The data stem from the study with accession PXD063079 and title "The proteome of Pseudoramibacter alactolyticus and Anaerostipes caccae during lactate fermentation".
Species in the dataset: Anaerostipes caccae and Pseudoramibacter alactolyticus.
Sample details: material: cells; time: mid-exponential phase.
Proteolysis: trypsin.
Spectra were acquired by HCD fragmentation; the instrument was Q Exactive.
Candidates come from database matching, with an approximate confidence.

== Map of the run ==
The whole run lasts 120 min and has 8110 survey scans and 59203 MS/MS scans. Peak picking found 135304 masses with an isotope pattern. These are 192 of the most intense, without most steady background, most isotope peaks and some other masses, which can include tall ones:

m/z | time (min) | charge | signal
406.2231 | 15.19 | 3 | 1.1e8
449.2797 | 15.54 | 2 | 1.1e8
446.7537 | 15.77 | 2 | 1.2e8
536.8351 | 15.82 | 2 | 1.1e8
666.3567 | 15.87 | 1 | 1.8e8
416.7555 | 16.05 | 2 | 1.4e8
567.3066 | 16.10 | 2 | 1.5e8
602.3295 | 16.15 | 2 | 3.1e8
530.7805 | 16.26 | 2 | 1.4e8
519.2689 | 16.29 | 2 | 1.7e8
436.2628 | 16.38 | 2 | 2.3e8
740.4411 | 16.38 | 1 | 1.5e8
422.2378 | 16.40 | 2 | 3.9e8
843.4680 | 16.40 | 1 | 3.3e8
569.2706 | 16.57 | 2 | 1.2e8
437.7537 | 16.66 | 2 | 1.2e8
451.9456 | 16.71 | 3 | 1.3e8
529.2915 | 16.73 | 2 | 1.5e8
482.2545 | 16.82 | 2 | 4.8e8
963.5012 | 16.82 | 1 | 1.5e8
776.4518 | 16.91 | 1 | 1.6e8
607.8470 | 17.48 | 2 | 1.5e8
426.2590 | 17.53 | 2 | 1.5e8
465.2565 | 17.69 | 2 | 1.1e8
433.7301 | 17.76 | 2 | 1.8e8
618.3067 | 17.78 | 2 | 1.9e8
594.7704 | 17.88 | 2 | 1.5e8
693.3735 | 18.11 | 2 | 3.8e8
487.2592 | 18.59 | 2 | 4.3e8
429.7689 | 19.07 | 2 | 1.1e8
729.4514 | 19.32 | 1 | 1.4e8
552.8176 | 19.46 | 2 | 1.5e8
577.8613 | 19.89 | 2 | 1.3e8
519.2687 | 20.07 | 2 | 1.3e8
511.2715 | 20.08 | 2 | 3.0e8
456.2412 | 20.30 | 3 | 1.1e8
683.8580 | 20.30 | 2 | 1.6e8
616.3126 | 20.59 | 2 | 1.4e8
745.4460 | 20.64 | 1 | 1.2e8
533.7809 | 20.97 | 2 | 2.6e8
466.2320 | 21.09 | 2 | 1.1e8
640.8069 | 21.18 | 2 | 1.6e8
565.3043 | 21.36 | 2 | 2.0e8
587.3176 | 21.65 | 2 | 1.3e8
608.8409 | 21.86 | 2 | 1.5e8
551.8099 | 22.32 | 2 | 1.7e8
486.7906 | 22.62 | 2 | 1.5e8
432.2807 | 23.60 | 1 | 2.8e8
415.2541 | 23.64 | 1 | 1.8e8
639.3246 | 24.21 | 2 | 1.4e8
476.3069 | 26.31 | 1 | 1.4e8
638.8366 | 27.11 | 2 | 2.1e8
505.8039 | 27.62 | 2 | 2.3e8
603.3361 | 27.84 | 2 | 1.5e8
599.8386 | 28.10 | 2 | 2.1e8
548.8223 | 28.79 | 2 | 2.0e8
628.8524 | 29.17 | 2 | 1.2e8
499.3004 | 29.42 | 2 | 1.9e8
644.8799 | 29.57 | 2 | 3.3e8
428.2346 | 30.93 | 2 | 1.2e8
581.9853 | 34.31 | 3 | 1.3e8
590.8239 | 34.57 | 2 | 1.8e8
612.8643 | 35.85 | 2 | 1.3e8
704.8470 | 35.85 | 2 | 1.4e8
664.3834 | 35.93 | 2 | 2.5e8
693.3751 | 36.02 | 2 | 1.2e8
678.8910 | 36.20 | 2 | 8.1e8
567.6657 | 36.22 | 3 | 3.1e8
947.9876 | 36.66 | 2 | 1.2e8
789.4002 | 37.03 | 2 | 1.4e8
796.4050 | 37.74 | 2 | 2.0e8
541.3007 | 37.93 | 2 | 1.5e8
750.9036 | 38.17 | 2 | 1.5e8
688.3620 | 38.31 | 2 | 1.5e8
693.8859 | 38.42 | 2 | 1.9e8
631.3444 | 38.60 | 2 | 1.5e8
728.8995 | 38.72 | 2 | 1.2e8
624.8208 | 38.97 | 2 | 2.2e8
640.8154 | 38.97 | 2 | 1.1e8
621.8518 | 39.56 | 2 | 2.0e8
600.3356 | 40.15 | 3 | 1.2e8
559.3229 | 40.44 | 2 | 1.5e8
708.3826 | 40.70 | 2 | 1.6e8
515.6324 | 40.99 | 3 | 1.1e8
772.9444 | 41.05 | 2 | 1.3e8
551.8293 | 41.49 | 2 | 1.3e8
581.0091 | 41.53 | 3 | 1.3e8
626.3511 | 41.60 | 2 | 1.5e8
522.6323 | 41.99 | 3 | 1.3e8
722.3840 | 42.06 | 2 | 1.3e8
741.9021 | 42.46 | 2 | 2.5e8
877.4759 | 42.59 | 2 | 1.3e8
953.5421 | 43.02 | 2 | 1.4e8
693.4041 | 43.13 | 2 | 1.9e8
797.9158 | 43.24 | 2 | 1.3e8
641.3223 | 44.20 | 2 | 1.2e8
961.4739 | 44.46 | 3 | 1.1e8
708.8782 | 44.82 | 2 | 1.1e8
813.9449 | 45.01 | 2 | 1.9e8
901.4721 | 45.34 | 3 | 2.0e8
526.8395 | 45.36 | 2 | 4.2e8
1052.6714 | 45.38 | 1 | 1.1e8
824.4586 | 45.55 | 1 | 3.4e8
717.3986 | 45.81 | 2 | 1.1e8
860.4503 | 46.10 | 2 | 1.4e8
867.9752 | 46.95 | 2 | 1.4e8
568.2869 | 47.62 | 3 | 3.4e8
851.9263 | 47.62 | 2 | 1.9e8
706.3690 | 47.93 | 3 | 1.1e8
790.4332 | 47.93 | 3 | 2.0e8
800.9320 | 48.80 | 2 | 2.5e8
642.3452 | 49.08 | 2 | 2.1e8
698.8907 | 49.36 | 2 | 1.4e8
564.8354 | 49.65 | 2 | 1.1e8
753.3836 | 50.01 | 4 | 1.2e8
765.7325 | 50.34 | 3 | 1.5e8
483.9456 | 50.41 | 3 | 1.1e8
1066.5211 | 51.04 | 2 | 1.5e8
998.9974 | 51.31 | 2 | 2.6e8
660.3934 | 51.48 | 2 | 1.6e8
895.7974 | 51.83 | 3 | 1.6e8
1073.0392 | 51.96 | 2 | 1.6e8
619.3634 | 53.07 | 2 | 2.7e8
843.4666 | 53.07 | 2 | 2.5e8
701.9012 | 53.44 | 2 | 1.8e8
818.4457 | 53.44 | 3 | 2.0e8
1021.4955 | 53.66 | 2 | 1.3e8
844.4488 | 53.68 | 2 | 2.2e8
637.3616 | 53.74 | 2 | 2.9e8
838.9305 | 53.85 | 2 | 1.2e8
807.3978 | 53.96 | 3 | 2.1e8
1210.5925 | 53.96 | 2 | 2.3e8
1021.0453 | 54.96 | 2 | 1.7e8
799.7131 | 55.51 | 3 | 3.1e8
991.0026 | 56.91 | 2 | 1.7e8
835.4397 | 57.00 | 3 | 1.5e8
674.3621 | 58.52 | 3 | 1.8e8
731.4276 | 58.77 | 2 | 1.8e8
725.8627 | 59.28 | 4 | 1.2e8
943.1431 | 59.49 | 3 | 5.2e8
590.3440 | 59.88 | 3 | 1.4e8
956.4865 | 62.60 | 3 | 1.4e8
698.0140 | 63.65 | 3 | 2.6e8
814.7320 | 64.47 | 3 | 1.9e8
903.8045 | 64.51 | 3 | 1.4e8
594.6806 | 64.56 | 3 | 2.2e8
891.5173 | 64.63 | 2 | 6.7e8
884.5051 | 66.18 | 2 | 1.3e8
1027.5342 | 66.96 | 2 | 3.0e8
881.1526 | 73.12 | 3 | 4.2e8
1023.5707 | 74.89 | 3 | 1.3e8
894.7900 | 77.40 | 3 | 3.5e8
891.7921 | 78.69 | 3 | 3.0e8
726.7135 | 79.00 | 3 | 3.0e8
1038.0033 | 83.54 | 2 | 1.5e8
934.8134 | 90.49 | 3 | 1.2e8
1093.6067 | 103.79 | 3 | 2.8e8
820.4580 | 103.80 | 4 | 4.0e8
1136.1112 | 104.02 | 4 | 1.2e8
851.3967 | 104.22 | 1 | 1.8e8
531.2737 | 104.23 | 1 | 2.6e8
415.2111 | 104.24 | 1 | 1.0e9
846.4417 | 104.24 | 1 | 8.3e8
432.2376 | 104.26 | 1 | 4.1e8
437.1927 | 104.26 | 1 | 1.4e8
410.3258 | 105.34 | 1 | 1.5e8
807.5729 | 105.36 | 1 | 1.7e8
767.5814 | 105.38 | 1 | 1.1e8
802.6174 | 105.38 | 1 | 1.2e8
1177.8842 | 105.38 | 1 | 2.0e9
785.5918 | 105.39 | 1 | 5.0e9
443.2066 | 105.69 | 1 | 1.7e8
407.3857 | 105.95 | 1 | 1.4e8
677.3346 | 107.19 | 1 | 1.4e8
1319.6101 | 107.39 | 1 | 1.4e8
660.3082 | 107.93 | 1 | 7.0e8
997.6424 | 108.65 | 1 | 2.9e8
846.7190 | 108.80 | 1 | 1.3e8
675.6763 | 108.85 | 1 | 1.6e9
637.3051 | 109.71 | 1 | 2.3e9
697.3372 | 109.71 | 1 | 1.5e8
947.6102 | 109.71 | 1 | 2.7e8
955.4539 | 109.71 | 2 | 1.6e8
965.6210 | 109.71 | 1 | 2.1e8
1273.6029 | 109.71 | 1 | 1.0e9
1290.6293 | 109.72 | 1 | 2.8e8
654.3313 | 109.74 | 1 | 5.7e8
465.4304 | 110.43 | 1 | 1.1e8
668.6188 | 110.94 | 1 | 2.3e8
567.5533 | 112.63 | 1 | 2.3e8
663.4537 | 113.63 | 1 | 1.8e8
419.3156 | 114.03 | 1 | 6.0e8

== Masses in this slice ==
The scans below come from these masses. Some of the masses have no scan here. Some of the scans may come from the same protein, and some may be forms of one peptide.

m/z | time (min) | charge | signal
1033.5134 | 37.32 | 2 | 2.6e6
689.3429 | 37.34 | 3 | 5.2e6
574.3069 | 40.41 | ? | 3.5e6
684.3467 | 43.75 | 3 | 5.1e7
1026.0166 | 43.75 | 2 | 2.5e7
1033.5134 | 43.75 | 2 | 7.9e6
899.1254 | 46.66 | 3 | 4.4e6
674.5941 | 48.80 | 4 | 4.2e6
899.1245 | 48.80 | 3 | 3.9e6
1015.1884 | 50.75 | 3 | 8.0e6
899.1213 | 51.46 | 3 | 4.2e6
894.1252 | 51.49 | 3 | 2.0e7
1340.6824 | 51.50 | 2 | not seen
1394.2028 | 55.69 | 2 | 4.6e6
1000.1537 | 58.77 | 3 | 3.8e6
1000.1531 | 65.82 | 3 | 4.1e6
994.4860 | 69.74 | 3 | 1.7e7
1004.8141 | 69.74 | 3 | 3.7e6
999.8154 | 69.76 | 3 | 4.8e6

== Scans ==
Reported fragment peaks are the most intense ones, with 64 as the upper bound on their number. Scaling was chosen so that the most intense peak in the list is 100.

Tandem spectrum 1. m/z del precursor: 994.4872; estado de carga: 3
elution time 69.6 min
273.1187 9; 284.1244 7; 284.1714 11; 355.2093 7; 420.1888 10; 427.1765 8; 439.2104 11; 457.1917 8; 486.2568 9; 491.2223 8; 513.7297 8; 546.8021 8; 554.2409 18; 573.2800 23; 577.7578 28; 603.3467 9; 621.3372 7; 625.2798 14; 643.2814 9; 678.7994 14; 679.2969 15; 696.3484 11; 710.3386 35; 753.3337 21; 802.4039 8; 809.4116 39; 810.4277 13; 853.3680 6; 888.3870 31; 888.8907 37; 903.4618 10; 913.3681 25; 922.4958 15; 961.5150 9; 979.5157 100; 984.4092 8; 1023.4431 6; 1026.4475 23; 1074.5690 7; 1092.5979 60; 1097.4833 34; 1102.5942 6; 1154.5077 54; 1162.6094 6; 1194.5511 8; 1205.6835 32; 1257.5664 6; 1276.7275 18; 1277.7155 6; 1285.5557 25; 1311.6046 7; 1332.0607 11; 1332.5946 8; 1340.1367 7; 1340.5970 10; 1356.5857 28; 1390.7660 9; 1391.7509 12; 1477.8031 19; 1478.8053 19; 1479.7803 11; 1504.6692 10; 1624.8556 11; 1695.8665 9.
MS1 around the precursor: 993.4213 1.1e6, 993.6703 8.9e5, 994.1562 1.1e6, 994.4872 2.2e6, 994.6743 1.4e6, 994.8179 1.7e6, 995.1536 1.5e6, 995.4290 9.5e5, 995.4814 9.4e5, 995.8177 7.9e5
Annotation: int SNA = 273.1187; y2 = 284.1714; y3 = 355.2093; int AFSN = 420.1888; int HSMA = 427.1765; b4 = 439.2104; b8²⁺ = 457.1917; y4 = 486.2568; b9²⁺ = 513.7297; y10²⁺ = 546.8021; b5 = 554.2409; y5 = 573.2800; b11²⁺ = 577.7578; y11²⁺ = 603.3467; b6 = 625.2798; b12²⁺ = 643.2814; b13²⁺ = 678.7994; b13²⁺ isotope = 679.2969; y6 = 710.3386; b7 = 753.3337; y7 = 809.4116; b17²⁺ = 888.3870; b17²⁺ isotope = 888.8907; b8 = 913.3681; y8 = 922.4958; y9-H2O = 961.5150; y9 = 979.5157; b9 = 1026.4475; y10 = 1092.5979; b10 = 1097.4833; b11 = 1154.5077; y11 = 1205.6835; y12 = 1276.7275; b12 = 1285.5557; y25²⁺ = 1340.1367; b13 = 1356.5857; y13 = 1390.7660; y14 = 1477.8031; y14 isotope = 1478.8053; y15 = 1624.8556
Peptide: AVMHDAQC[Carbamidomethyl]LAGMAFSNALLGIVHSMAHK at M+1 (firm, 99%)
Source protein: Alcohol dehydrogenase, iron-dependent (HMP0721_2053, E6MJ68)

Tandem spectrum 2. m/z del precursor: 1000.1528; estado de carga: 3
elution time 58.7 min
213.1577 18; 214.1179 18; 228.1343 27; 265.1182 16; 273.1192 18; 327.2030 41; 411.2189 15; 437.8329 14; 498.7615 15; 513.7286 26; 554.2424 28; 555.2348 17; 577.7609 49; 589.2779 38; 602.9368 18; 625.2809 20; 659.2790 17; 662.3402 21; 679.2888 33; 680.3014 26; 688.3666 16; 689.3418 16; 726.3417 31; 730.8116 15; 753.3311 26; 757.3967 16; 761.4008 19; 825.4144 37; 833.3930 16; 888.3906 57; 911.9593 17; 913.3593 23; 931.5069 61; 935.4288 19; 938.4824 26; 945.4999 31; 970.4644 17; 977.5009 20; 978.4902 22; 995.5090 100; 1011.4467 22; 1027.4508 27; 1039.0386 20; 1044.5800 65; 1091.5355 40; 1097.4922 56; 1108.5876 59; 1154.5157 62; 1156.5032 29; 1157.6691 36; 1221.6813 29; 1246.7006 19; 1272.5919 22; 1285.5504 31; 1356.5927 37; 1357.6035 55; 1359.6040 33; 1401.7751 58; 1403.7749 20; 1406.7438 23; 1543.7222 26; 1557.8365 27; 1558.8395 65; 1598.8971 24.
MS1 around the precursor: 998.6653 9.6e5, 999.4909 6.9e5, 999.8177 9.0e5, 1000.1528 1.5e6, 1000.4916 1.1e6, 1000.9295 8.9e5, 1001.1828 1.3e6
Annotation: int SNA = 273.1192; b9²⁺ = 513.7286; b5 = 554.2424; b11²⁺ = 577.7609; y5 = 589.2779; b6 = 625.2809; y6-CH4SO = 662.3402; y6 = 726.3417; b7 = 753.3311; y7 = 825.4144; b17²⁺ = 888.3906; b8 = 913.3593; y8 = 938.4824; y9-H2O = 977.5009; y9-NH3 = 978.4902; y9 = 995.5090; b10 = 1097.4922; y10 = 1108.5876; b11 = 1154.5157; y11 = 1221.6813; b12 = 1285.5504; b13 = 1356.5927; b13 isotope = 1357.6035; y13 = 1406.7438
Peptide: AVMHDAQC[Carbamidomethyl]LAGMAFSNALLGIVHSM[Oxidation]AHK at M+2 (good, 85%) / AVMHDAQC[Carbamidomethyl]LAGMAFSNALLGIVHSMAH[Oxidation]K at M+2 (speculative, 15%)
Source protein: Alcohol dehydrogenase, iron-dependent (HMP0721_2053, E6MJ68)

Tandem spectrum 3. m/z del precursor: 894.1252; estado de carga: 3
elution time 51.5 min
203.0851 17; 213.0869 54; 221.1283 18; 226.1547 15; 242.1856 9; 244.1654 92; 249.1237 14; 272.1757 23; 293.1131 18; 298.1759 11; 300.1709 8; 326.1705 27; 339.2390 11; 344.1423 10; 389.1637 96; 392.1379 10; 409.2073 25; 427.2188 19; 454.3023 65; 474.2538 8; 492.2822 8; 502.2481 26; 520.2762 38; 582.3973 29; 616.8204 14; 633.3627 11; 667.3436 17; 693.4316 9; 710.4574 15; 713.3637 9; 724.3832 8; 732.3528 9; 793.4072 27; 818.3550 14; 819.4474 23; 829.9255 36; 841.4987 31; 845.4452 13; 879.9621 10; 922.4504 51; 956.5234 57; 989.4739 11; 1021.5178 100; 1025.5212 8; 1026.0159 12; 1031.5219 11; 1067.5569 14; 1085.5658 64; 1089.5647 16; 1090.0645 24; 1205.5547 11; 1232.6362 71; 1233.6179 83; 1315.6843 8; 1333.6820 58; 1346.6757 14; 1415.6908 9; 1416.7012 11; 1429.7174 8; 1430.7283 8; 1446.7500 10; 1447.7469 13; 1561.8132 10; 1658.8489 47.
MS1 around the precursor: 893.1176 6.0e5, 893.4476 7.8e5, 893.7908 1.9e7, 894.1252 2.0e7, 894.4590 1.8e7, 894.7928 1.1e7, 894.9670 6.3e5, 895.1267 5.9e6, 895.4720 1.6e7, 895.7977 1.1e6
Annotation: b2 = 203.0851; int PD = 213.0869; int TF-CO = 221.1283; y2-H2O = 226.1547; int IK = 242.1856; y2 = 244.1654; int TF = 249.1237; int WI-CO = 272.1757; int YE = 293.1131; int WI = 300.1709; int EVP = 326.1705; y3-H2O = 339.2390; b3 = 389.1637; int PDIT = 427.2188; y4 = 454.3023; a4 = 474.2538; b4 = 502.2481; int KYEV = 520.2762; y5 = 582.3973; y10²⁺ = 616.8204; y11²⁺ = 667.3436; y6-NH3 = 693.4316; y6 = 710.4574; b6 = 793.4072; y14²⁺ = 829.9255; y7 = 841.4987; b7 = 922.4504; y8 = 956.5234; b8 = 1021.5178; y17²⁺ = 1025.5212; y17²⁺ isotope = 1026.0159; y9-H2O = 1067.5569; y9 = 1085.5658; y18²⁺ = 1089.5647; y18²⁺ isotope = 1090.0645; y10 = 1232.6362; y11 = 1333.6820; b11 = 1346.6757; b12-H2O = 1429.7174; b12-H2O isotope = 1430.7283; y14 = 1658.8489
Peptide: AMWIKYEVPDITFEDMQKPLPK at M+1 (firm, 99%)
Source protein: Alcohol dehydrogenase, iron-dependent (HMP0721_2053, E6MJ68)

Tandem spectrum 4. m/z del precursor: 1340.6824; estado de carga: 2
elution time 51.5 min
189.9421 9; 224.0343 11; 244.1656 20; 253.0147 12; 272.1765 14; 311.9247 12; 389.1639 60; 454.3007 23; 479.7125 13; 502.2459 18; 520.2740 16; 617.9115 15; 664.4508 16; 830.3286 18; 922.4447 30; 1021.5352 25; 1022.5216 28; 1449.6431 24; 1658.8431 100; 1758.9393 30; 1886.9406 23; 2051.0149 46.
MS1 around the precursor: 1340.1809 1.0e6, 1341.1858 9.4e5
Annotation: y2 = 244.1656; b3 = 389.1639; y4 = 454.3007; b4 = 502.2459; int KYEV = 520.2740; b7 = 922.4447; y14 = 1658.8431; y16 = 1886.9406
Peptide: AMWIKYEVPDITFEDMQKPLPK at M+1 (good, 90%)
Source protein: Alcohol dehydrogenase, iron-dependent (HMP0721_2053, E6MJ68)

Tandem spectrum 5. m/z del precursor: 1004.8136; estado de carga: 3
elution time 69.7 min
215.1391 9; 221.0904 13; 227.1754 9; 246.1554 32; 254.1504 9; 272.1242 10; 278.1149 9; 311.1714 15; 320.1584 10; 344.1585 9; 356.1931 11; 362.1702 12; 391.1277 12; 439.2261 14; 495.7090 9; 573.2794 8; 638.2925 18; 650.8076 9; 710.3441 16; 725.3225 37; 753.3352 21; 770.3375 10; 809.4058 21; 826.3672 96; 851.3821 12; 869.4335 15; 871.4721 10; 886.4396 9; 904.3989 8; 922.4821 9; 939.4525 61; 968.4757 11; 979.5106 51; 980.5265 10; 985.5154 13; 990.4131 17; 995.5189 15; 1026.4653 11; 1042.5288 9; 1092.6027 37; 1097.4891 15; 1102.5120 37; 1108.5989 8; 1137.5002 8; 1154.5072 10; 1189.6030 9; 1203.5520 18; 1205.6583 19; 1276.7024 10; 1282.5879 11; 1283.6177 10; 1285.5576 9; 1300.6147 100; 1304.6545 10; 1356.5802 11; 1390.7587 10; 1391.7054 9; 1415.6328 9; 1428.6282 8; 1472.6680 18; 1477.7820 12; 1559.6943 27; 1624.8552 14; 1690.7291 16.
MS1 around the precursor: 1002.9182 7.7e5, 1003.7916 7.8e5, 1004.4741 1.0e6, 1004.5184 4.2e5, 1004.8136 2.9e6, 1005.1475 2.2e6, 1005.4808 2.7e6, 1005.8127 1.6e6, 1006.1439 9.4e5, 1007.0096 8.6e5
Annotation: b3-CH4SO = 254.1504; y5 = 573.2794; y6 = 710.3441; y7 = 809.4058; b17²⁺ = 904.3989; y8 = 922.4821; y9 = 979.5106; y20²⁺ = 1042.5288; y10 = 1092.6027; b21²⁺ = 1102.5120; y11 = 1205.6583; y12 = 1276.7024; y13 = 1390.7587; y14 = 1477.7820; y15 = 1624.8552
Peptide: AVM[Oxidation]HDAQC[Carbamidomethyl]LAGM[Oxidation]AFSNALLGIVHSMAHK (good, 90%)
Source protein: Alcohol dehydrogenase, iron-dependent (HMP0721_2053, E6MJ68)

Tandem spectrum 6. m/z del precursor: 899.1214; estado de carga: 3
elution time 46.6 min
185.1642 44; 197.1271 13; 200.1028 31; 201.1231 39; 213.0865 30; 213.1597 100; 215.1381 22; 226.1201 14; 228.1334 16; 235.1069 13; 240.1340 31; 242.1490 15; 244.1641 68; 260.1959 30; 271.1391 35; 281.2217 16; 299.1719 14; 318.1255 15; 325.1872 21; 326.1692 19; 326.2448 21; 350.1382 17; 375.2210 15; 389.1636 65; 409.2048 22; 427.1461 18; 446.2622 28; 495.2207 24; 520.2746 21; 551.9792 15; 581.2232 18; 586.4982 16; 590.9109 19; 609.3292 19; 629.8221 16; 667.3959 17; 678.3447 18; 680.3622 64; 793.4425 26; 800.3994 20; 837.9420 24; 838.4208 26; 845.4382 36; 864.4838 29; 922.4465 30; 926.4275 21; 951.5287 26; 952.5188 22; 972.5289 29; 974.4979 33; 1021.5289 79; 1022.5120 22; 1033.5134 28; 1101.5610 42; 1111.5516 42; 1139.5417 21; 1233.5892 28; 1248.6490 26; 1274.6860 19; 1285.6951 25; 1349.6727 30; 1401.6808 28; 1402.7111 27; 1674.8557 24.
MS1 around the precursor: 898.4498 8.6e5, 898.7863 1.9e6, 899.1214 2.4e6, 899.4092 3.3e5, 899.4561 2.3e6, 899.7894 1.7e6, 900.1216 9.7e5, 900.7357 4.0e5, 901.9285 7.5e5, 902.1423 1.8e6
Annotation: y2 = 244.1641; int EVP = 326.1692; b3 = 389.1636; int KYEV = 520.2746; b7 = 922.4465; y8 = 972.5289; b8 = 1021.5289; y17²⁺ = 1033.5134; y9 = 1101.5610; b10 = 1233.5892; y10 = 1248.6490; y11 = 1349.6727; y14 = 1674.8557
Peptide: AMWIKYEVPDITFEDM[Oxidation]QKPLPK (good, 90%)
Source protein: Alcohol dehydrogenase, iron-dependent (HMP0721_2053, E6MJ68)

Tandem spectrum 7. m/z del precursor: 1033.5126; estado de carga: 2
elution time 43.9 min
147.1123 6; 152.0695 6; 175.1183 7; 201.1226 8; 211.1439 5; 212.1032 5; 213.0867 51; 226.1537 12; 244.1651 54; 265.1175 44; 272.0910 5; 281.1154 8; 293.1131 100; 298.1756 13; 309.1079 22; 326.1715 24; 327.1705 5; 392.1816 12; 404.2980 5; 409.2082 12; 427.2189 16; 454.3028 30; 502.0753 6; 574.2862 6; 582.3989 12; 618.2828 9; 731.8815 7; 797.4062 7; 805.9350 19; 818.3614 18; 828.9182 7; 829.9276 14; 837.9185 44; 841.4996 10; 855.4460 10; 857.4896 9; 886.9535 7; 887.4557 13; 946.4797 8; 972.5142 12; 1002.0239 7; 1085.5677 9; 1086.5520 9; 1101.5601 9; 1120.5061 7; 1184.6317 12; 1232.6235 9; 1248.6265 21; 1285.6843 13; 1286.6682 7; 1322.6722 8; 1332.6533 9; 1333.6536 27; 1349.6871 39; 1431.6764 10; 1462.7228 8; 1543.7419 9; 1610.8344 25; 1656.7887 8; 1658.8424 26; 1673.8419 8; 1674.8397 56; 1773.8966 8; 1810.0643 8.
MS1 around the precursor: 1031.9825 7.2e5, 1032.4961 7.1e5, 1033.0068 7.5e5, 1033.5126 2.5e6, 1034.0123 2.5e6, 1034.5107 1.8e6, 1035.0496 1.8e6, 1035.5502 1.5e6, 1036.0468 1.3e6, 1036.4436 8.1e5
Compared with scan 6, this peptide measures about 629.33 Da lighter. Shared peaks include scan 6's y2, y8, y9, y10, y11 and y14. Shifted by that mass: scan 6's b7 to 293.1131 (b2 here).
Annotation: y1 = 147.1123; int PL = 211.1439; int PD = 213.0867; y2-H2O = 226.1537; y2 = 244.1651; a2 = 265.1175; b2 = 293.1131; int EVP = 326.1715; b3 = 392.1816; int PDIT = 427.2189; y4 = 454.3028; int PDITF = 574.2862; y5 = 582.3989; y12²⁺ = 731.8815; y14-H2O²⁺ = 828.9182; y14²⁺ = 837.9185; y7 = 857.4896; y15²⁺ = 887.4557; y8 = 972.5142; y9 = 1101.5601; y10-CH4SO = 1184.6317; y10 = 1248.6265; y11-CH4SO = 1285.6843; y11-NH3 = 1332.6533; y11 = 1349.6871; y14-CH4SO = 1610.8344; y14 = 1674.8397; y15 = 1773.8966
Peptide: YEVPDITFEDM[Oxidation]QKPLPK (firm, 99%)
Source protein: Alcohol dehydrogenase, iron-dependent (HMP0721_2053, E6MJ68)

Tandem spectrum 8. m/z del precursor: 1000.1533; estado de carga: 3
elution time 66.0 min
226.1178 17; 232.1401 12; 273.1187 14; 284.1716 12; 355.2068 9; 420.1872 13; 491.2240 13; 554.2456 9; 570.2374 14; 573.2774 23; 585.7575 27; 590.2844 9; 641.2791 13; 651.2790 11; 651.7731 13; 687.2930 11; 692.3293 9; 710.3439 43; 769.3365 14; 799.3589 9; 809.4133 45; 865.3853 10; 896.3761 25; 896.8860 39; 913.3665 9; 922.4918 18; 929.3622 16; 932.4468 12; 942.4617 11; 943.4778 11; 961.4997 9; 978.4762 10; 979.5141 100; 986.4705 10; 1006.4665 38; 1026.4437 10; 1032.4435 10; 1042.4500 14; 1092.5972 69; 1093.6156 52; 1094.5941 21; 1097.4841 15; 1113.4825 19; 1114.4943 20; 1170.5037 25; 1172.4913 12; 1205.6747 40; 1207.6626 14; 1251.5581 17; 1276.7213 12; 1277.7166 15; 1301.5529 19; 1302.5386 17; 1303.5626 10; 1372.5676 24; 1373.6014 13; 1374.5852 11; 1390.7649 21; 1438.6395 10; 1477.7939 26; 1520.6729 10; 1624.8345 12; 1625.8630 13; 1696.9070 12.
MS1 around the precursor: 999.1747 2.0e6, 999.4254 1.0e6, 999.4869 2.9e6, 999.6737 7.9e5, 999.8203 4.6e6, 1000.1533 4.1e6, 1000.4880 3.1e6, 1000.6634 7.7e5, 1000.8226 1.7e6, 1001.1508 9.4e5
Annotation: int SNA = 273.1187; y2 = 284.1716; y3 = 355.2068; int AFSN = 420.1872; b5 = 570.2374; y5 = 573.2774; b11²⁺ = 585.7575; b6 = 641.2791; b12²⁺ = 651.2790; y6-H2O = 692.3293; y6 = 710.3439; b7 = 769.3365; y7 = 809.4133; b17²⁺ = 896.3761; y8 = 922.4918; b8 = 929.3622; y9-H2O = 961.4997; y9 = 979.5141; b9 = 1042.4500; y10 = 1092.5972; b10 = 1113.4825; b10 isotope = 1114.4943; b11 = 1170.5037; y11 = 1205.6747; y12 = 1276.7213; y12 isotope = 1277.7166; b12 = 1301.5529; b13 = 1372.5676; y13 = 1390.7649; y14 = 1477.7939; y15 = 1624.8345
Peptide: AVM[Oxidation]HDAQC[Carbamidomethyl]LAGMAFSNALLGIVHSMAHK at M+2 (good, 85%) / AVMH[Oxidation]DAQC[Carbamidomethyl]LAGMAFSNALLGIVHSMAHK at M+2 (speculative, 10%)
Source protein: Alcohol dehydrogenase, iron-dependent (HMP0721_2053, E6MJ68)

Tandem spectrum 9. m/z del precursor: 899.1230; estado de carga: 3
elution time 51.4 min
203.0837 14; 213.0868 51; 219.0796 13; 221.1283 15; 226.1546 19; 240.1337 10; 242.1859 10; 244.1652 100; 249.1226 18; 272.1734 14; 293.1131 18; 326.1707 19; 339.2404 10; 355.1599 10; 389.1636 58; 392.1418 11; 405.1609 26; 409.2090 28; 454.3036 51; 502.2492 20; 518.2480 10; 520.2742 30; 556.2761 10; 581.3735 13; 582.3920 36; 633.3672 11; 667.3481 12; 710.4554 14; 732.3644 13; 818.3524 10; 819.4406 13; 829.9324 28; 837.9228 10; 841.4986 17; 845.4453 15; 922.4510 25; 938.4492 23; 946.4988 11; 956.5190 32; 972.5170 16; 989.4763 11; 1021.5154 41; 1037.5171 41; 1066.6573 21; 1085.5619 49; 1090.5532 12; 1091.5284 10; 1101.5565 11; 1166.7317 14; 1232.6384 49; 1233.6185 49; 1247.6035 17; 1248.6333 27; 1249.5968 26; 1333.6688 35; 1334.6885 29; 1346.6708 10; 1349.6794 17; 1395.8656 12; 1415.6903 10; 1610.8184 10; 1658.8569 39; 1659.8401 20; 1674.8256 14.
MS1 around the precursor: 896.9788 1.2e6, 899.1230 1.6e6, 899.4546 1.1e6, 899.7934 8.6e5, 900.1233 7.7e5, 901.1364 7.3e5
Compared with scan 7, this peptide measures about 629.34 Da heavier. The peaks in common include scan 7's y2, y4 and y5.
Annotation: int PD = 213.0868; b2 = 219.0796; int TF-CO = 221.1283; y2-H2O = 226.1546; int IK = 242.1859; y2 = 244.1652; int TF = 249.1226; int YE = 293.1131; int EVP = 326.1707; y3-H2O = 339.2404; b3 = 405.1609; y4 = 454.3036; b4 = 518.2480; int KYEV = 520.2742; y5 = 582.3920; y11²⁺ = 667.3481; y6 = 710.4554; b12²⁺ = 732.3644; y14²⁺ = 829.9324; y7 = 841.4986; b7 = 938.4492; y8 = 956.5190; b8 = 1037.5171; y9 = 1085.5619; y10 = 1232.6384; b10 = 1249.5968; y11 = 1333.6688; b13 = 1610.8184; y14 = 1658.8569
Peptide: AM[Oxidation]WIKYEVPDITFEDMQKPLPK (firm, 99%)
Source protein: Alcohol dehydrogenase, iron-dependent (HMP0721_2053, E6MJ68)

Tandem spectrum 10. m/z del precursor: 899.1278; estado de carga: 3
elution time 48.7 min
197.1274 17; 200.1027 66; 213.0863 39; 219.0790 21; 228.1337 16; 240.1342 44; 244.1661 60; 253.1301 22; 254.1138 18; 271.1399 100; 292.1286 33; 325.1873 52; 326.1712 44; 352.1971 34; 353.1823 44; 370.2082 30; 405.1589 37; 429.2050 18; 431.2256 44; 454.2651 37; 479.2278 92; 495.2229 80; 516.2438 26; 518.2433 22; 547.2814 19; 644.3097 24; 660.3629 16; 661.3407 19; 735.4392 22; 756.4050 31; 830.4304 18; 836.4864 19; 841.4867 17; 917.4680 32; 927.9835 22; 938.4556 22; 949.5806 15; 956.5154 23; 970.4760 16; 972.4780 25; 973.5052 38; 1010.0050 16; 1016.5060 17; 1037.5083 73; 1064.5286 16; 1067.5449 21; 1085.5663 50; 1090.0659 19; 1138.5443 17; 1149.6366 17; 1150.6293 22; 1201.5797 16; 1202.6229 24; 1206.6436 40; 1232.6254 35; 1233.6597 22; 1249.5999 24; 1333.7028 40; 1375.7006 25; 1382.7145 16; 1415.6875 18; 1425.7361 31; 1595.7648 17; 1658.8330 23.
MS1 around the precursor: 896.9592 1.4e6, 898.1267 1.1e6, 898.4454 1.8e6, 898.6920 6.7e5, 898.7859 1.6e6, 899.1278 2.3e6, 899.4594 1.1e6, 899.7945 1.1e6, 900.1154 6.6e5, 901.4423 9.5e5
Same precursor as scan 9, but 3 min earlier. Recurring here: that scan's b8, b10, y2, y7, y8, y9, y10 and y14.
Annotation: b2 = 219.0790; y2 = 244.1661; int EVP = 326.1712; b3 = 405.1589; b4 = 518.2433; y7 = 841.4867; b7 = 938.4556; y8 = 956.5154; y17-H2O²⁺ = 1016.5060; b8 = 1037.5083; y9-H2O = 1067.5449; y9 = 1085.5663; y10 = 1232.6254; b10 = 1249.5999; y11 = 1333.7028; y14 = 1658.8330
Peptide: AM[Oxidation]WIKYEVPDITFEDMQKPLPK (good, 90%)
Source protein: Alcohol dehydrogenase, iron-dependent (HMP0721_2053, E6MJ68)

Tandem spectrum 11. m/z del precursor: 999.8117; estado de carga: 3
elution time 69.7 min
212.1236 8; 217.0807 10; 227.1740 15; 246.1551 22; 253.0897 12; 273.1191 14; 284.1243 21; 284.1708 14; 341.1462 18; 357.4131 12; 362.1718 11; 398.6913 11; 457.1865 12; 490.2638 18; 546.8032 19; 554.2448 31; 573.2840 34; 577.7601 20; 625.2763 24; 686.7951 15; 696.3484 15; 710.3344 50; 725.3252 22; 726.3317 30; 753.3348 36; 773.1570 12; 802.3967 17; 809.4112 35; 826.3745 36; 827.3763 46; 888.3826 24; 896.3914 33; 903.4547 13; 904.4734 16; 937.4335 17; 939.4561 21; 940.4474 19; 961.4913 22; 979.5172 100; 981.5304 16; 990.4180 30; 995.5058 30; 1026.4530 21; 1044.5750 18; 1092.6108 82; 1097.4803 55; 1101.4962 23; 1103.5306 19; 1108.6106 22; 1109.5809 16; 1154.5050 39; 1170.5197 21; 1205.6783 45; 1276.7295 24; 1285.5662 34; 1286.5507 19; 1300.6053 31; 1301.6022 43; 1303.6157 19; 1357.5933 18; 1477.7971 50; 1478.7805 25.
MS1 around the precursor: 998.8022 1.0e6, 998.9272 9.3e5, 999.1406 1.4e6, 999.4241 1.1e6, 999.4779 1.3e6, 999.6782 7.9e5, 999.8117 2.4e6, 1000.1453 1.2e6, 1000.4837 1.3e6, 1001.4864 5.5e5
Annotation: int LL = 227.1740; int SNA = 273.1191; y2 = 284.1708; b8²⁺ = 457.1865; y9²⁺ = 490.2638; y10²⁺ = 546.8032; b5 = 554.2448; y5 = 573.2840; b11²⁺ = 577.7601; b6 = 625.2763; b13²⁺ = 686.7951; y6 = 710.3344; b7 = 753.3348; y7 = 809.4112; b17²⁺ = 896.3914; y8-H2O = 904.4734; y9-H2O = 961.4913; y9 = 979.5172; b9 = 1026.4530; y10 = 1092.6108; b10 = 1097.4803; b11 = 1154.5050; y11 = 1205.6783; y12 = 1276.7295; y14 = 1477.7971
Peptide: AVMHDAQC[Carbamidomethyl]LAGM[Oxidation]AFSNALLGIVHSMAHK at M+1 (tentative, 50%) / AVMHDAQC[Carbamidomethyl]LAGM[Oxidation]AFSN[Deamidated]ALLGIVHSMAHK (tentative, 40%)
Source protein: Alcohol dehydrogenase, iron-dependent (HMP0721_2053, E6MJ68)

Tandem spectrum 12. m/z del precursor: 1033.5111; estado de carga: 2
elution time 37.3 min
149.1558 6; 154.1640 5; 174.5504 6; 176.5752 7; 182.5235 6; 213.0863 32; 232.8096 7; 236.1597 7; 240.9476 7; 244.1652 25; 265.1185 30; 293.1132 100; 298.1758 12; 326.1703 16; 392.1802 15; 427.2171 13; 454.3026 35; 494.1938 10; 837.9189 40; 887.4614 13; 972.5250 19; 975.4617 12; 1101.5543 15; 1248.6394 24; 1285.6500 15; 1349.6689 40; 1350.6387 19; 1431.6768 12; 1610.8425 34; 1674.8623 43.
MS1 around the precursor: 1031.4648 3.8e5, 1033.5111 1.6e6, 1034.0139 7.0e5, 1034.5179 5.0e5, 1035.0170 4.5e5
Same precursor as scan 7, but 7 min earlier. Recurring here: that scan's y4, y8, y9, y10, y11, y14, y14²⁺ and y15²⁺.
Annotation: int PD = 213.0863; y2 = 244.1652; a2 = 265.1185; b2 = 293.1132; int EVP = 326.1703; b3 = 392.1802; int PDIT = 427.2171; y4 = 454.3026; y14²⁺ = 837.9189; y15²⁺ = 887.4614; y8 = 972.5250; y9 = 1101.5543; y10 = 1248.6394; y11 = 1349.6689; y14-CH4SO = 1610.8425; y14 = 1674.8623
Peptide: YEVPDITFEDM[Oxidation]QKPLPK (firm, 99%)
Source protein: Alcohol dehydrogenase, iron-dependent (HMP0721_2053, E6MJ68)

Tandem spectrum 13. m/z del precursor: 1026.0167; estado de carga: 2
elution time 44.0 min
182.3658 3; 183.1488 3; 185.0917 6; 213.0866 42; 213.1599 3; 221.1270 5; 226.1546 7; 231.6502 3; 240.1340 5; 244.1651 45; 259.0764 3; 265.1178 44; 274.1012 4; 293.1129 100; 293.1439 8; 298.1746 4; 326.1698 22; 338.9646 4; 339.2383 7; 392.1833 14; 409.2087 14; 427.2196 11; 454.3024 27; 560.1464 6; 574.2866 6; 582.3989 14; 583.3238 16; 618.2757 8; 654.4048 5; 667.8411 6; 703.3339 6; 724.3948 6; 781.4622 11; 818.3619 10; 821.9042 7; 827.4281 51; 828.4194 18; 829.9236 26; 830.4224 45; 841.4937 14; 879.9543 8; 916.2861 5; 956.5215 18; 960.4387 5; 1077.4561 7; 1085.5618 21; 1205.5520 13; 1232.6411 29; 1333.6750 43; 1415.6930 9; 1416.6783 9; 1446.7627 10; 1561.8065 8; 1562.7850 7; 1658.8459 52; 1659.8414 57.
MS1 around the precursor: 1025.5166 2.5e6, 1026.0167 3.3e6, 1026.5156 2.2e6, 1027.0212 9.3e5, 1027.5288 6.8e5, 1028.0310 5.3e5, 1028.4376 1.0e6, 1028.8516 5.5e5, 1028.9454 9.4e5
Annotation: int PD-CO = 185.0917; int PD = 213.0866; y2-H2O = 226.1546; y2 = 244.1651; a2 = 265.1178; b2 = 293.1129; int EVP = 326.1698; y3-H2O = 339.2383; b3 = 392.1833; int PDIT = 427.2196; y4 = 454.3024; int PDITF = 574.2866; y5 = 582.3989; int PDITFE = 703.3339; y14²⁺ = 829.9236; y14²⁺ isotope = 830.4224; y7 = 841.4937; y8 = 956.5215; y9 = 1085.5618; y10 = 1232.6411; y11 = 1333.6750; y12 = 1446.7627; y13 = 1561.8065; y14 = 1658.8459; y14 isotope = 1659.8414
Peptide: YEVPDITFEDMQKPLPK at M+1 (firm, 99%)
Source protein: Alcohol dehydrogenase, iron-dependent (HMP0721_2053, E6MJ68)

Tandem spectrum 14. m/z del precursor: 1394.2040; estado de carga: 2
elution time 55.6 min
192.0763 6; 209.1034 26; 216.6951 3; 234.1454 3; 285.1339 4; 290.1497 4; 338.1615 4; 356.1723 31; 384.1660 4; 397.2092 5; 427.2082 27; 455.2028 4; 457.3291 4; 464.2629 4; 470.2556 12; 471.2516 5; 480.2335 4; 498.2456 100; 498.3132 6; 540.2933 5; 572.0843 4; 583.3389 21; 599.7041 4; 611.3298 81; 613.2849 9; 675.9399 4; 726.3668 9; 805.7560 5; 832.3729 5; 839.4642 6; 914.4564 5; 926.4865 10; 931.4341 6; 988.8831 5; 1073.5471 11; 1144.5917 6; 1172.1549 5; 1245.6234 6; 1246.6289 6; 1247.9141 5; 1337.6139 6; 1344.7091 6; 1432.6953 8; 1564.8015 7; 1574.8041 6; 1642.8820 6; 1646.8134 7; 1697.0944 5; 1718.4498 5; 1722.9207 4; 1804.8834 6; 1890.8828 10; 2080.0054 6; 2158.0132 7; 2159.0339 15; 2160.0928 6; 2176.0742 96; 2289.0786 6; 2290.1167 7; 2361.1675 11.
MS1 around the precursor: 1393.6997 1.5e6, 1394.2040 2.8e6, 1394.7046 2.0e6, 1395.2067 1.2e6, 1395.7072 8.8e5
Annotation: b2 = 209.1034; y2 = 234.1454; int HF = 285.1339; int FAA = 290.1497; b3-H2O = 338.1615; b3 = 356.1723; y3 = 397.2092; b4 = 427.2082; a5 = 470.2556; b5-H2O = 480.2335; b5 = 498.2456; a6 = 583.3389; b6 = 611.3298; y5 = 613.2849; y6 = 726.3668; y8 = 926.4865; y9 = 1073.5471; y10 = 1144.5917; y12 = 1344.7091; y14 = 1574.8041; y21-NH3 = 2159.0339; y21 = 2176.0742
Peptide: AHFAAIPSTSGTATEVTAFSIITDYSK at M+1 (firm, 99%)
Source protein: Alcohol dehydrogenase, iron-dependent (HMP0721_2053, E6MJ68)

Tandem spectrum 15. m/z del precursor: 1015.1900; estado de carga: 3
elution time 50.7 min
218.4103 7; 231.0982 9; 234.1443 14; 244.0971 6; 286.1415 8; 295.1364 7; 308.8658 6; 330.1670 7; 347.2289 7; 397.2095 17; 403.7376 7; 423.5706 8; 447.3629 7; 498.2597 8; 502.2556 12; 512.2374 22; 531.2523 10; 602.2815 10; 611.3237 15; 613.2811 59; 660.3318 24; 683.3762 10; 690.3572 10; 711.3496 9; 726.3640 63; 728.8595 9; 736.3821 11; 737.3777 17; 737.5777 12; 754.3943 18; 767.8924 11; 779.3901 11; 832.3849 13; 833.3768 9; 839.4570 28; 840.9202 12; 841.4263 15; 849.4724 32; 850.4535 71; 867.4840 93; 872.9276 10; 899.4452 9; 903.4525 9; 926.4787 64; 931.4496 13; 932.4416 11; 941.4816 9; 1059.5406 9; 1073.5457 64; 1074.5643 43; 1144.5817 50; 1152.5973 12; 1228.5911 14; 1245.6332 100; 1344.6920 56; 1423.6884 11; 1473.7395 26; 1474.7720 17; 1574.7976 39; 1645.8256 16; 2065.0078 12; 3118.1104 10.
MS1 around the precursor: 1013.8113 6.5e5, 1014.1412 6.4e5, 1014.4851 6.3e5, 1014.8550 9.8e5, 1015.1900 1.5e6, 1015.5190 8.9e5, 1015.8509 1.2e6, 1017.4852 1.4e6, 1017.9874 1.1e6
Annotation: int TE = 231.0982; y2 = 234.1443; int TEV = 330.1670; y3 = 397.2095; y4 = 512.2374; b12-H2O²⁺ = 611.3237; y5 = 613.2811; b14-H2O²⁺ = 690.3572; y6 = 726.3640; y13-NH3²⁺ = 728.8595; b7-H2O = 736.3821; y13²⁺ = 737.3777; b7 = 754.3943; y14-NH3²⁺ = 779.3901; y7 = 839.4570; b17-H2O²⁺ = 840.9202; b17-H2O²⁺ isotope = 841.4263; b8-H2O = 849.4724; b8-NH3 = 850.4535; b8 = 867.4840; b18²⁺ = 899.4452; y8 = 926.4787; b19-NH3²⁺ = 941.4816; y9 = 1073.5457; y10 = 1144.5817; b11 = 1152.5973; y11-NH3 = 1228.5911; y11 = 1245.6332; y12 = 1344.6920; y13 = 1473.7395; y14 = 1574.7976; y15 = 1645.8256
Peptide: QKAHFAAIPSTSGTATEVTAFSIITDYSK at M+1 (firm, 99%)
Source protein: Alcohol dehydrogenase, iron-dependent (HMP0721_2053, E6MJ68)

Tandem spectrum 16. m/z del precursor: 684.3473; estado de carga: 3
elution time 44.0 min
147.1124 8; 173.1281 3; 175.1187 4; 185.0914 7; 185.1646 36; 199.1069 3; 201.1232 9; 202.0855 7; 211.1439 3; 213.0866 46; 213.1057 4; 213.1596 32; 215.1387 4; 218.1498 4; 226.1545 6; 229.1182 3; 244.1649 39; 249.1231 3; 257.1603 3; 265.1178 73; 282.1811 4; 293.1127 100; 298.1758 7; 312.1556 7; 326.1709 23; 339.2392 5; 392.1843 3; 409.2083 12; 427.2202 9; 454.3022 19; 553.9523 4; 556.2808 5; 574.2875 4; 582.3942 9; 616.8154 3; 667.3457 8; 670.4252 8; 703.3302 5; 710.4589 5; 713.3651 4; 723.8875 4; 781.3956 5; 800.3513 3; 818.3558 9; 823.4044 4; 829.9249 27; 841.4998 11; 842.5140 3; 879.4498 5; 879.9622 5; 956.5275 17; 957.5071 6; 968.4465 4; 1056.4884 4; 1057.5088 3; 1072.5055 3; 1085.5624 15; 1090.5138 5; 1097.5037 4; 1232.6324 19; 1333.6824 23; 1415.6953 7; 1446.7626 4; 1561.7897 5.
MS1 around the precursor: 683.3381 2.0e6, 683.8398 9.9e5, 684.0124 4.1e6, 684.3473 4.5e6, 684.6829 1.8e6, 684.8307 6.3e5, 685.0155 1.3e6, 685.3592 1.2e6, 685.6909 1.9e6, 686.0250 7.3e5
Annotation: y1 = 147.1124; int PD-CO = 185.0914; int EV-CO = 201.1232; int PL = 211.1439; int PD = 213.0866; int IT = 215.1387; y2-H2O = 226.1545; int EV = 229.1182; y2 = 244.1649; int TF = 249.1231; int QK = 257.1603; a2 = 265.1178; b2 = 293.1127; int VPD = 312.1556; int EVP = 326.1709; y3-H2O = 339.2392; b3 = 392.1843; int PDIT = 427.2202; y4 = 454.3022; int PDITF = 574.2875; y5 = 582.3942; y10²⁺ = 616.8154; y11²⁺ = 667.3457; int PDITFE = 703.3302; y6 = 710.4589; y12²⁺ = 723.8875; y13²⁺ = 781.3956; y14²⁺ = 829.9249; y7 = 841.4998; y15²⁺ = 879.4498; y8 = 956.5275; y9 = 1085.5624; y10 = 1232.6324; y11 = 1333.6824; y12 = 1446.7626; y13 = 1561.7897
Peptide: YEVPDITFEDMQKPLPK at M+1 (firm, 99%)
Source protein: Alcohol dehydrogenase, iron-dependent (HMP0721_2053, E6MJ68)

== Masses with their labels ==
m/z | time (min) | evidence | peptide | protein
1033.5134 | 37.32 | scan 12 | YEVPDITFEDM[Oxidation]QKPLPK | Alcohol dehydrogenase, iron-dependent (E6MJ68)
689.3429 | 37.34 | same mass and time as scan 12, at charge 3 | YEVPDITFEDM[Oxidation]QKPLPK | Alcohol dehydrogenase, iron-dependent (E6MJ68)
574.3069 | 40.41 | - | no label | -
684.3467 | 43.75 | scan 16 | YEVPDITFEDMQKPLPK at M+1 | Alcohol dehydrogenase, iron-dependent (E6MJ68)
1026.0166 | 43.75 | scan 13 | YEVPDITFEDMQKPLPK at M+1 | Alcohol dehydrogenase, iron-dependent (E6MJ68)
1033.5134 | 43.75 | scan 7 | YEVPDITFEDM[Oxidation]QKPLPK | Alcohol dehydrogenase, iron-dependent (E6MJ68)
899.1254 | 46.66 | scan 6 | AMWIKYEVPDITFEDM[Oxidation]QKPLPK | Alcohol dehydrogenase, iron-dependent (E6MJ68)
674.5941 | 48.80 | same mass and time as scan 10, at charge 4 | AM[Oxidation]WIKYEVPDITFEDMQKPLPK | Alcohol dehydrogenase, iron-dependent (E6MJ68)
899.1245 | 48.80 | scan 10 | AM[Oxidation]WIKYEVPDITFEDMQKPLPK | Alcohol dehydrogenase, iron-dependent (E6MJ68)
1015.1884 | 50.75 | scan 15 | QKAHFAAIPSTSGTATEVTAFSIITDYSK at M+1 | Alcohol dehydrogenase, iron-dependent (E6MJ68)
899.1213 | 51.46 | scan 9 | AM[Oxidation]WIKYEVPDITFEDMQKPLPK | Alcohol dehydrogenase, iron-dependent (E6MJ68)
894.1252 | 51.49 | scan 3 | AMWIKYEVPDITFEDMQKPLPK at M+1 | Alcohol dehydrogenase, iron-dependent (E6MJ68)
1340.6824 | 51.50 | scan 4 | AMWIKYEVPDITFEDMQKPLPK at M+1 | Alcohol dehydrogenase, iron-dependent (E6MJ68)
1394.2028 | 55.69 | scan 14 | AHFAAIPSTSGTATEVTAFSIITDYSK at M+1 | Alcohol dehydrogenase, iron-dependent (E6MJ68)
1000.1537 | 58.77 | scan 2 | AVMHDAQC[Carbamidomethyl]LAGMAFSNALLGIVHSM[Oxidation]AHK at M+2 (site uncertain) | Alcohol dehydrogenase, iron-dependent (E6MJ68)
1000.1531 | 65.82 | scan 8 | AVM[Oxidation]HDAQC[Carbamidomethyl]LAGMAFSNALLGIVHSMAHK at M+2 (site uncertain) | Alcohol dehydrogenase, iron-dependent (E6MJ68)
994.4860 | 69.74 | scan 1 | AVMHDAQC[Carbamidomethyl]LAGMAFSNALLGIVHSMAHK at M+1 | Alcohol dehydrogenase, iron-dependent (E6MJ68)
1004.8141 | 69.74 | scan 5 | AVM[Oxidation]HDAQC[Carbamidomethyl]LAGM[Oxidation]AFSNALLGIVHSMAHK | Alcohol dehydrogenase, iron-dependent (E6MJ68)
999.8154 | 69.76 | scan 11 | AVMHDAQC[Carbamidomethyl]LAGM[Oxidation]AFSNALLGIVHSMAHK at M+1 (uncertain) | Alcohol dehydrogenase, iron-dependent (E6MJ68)

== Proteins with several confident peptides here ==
- Scans 1, 2, 3, 4, 5, 6, 7, 8, 9, 10, 11, 12, 13, 14, 15 and 16: 5 peptides of Alcohol dehydrogenase, iron-dependent (HMP0721_2053, E6MJ68). These scans cover residues 111-132, 135-163 and 245-272 of its 413 residues.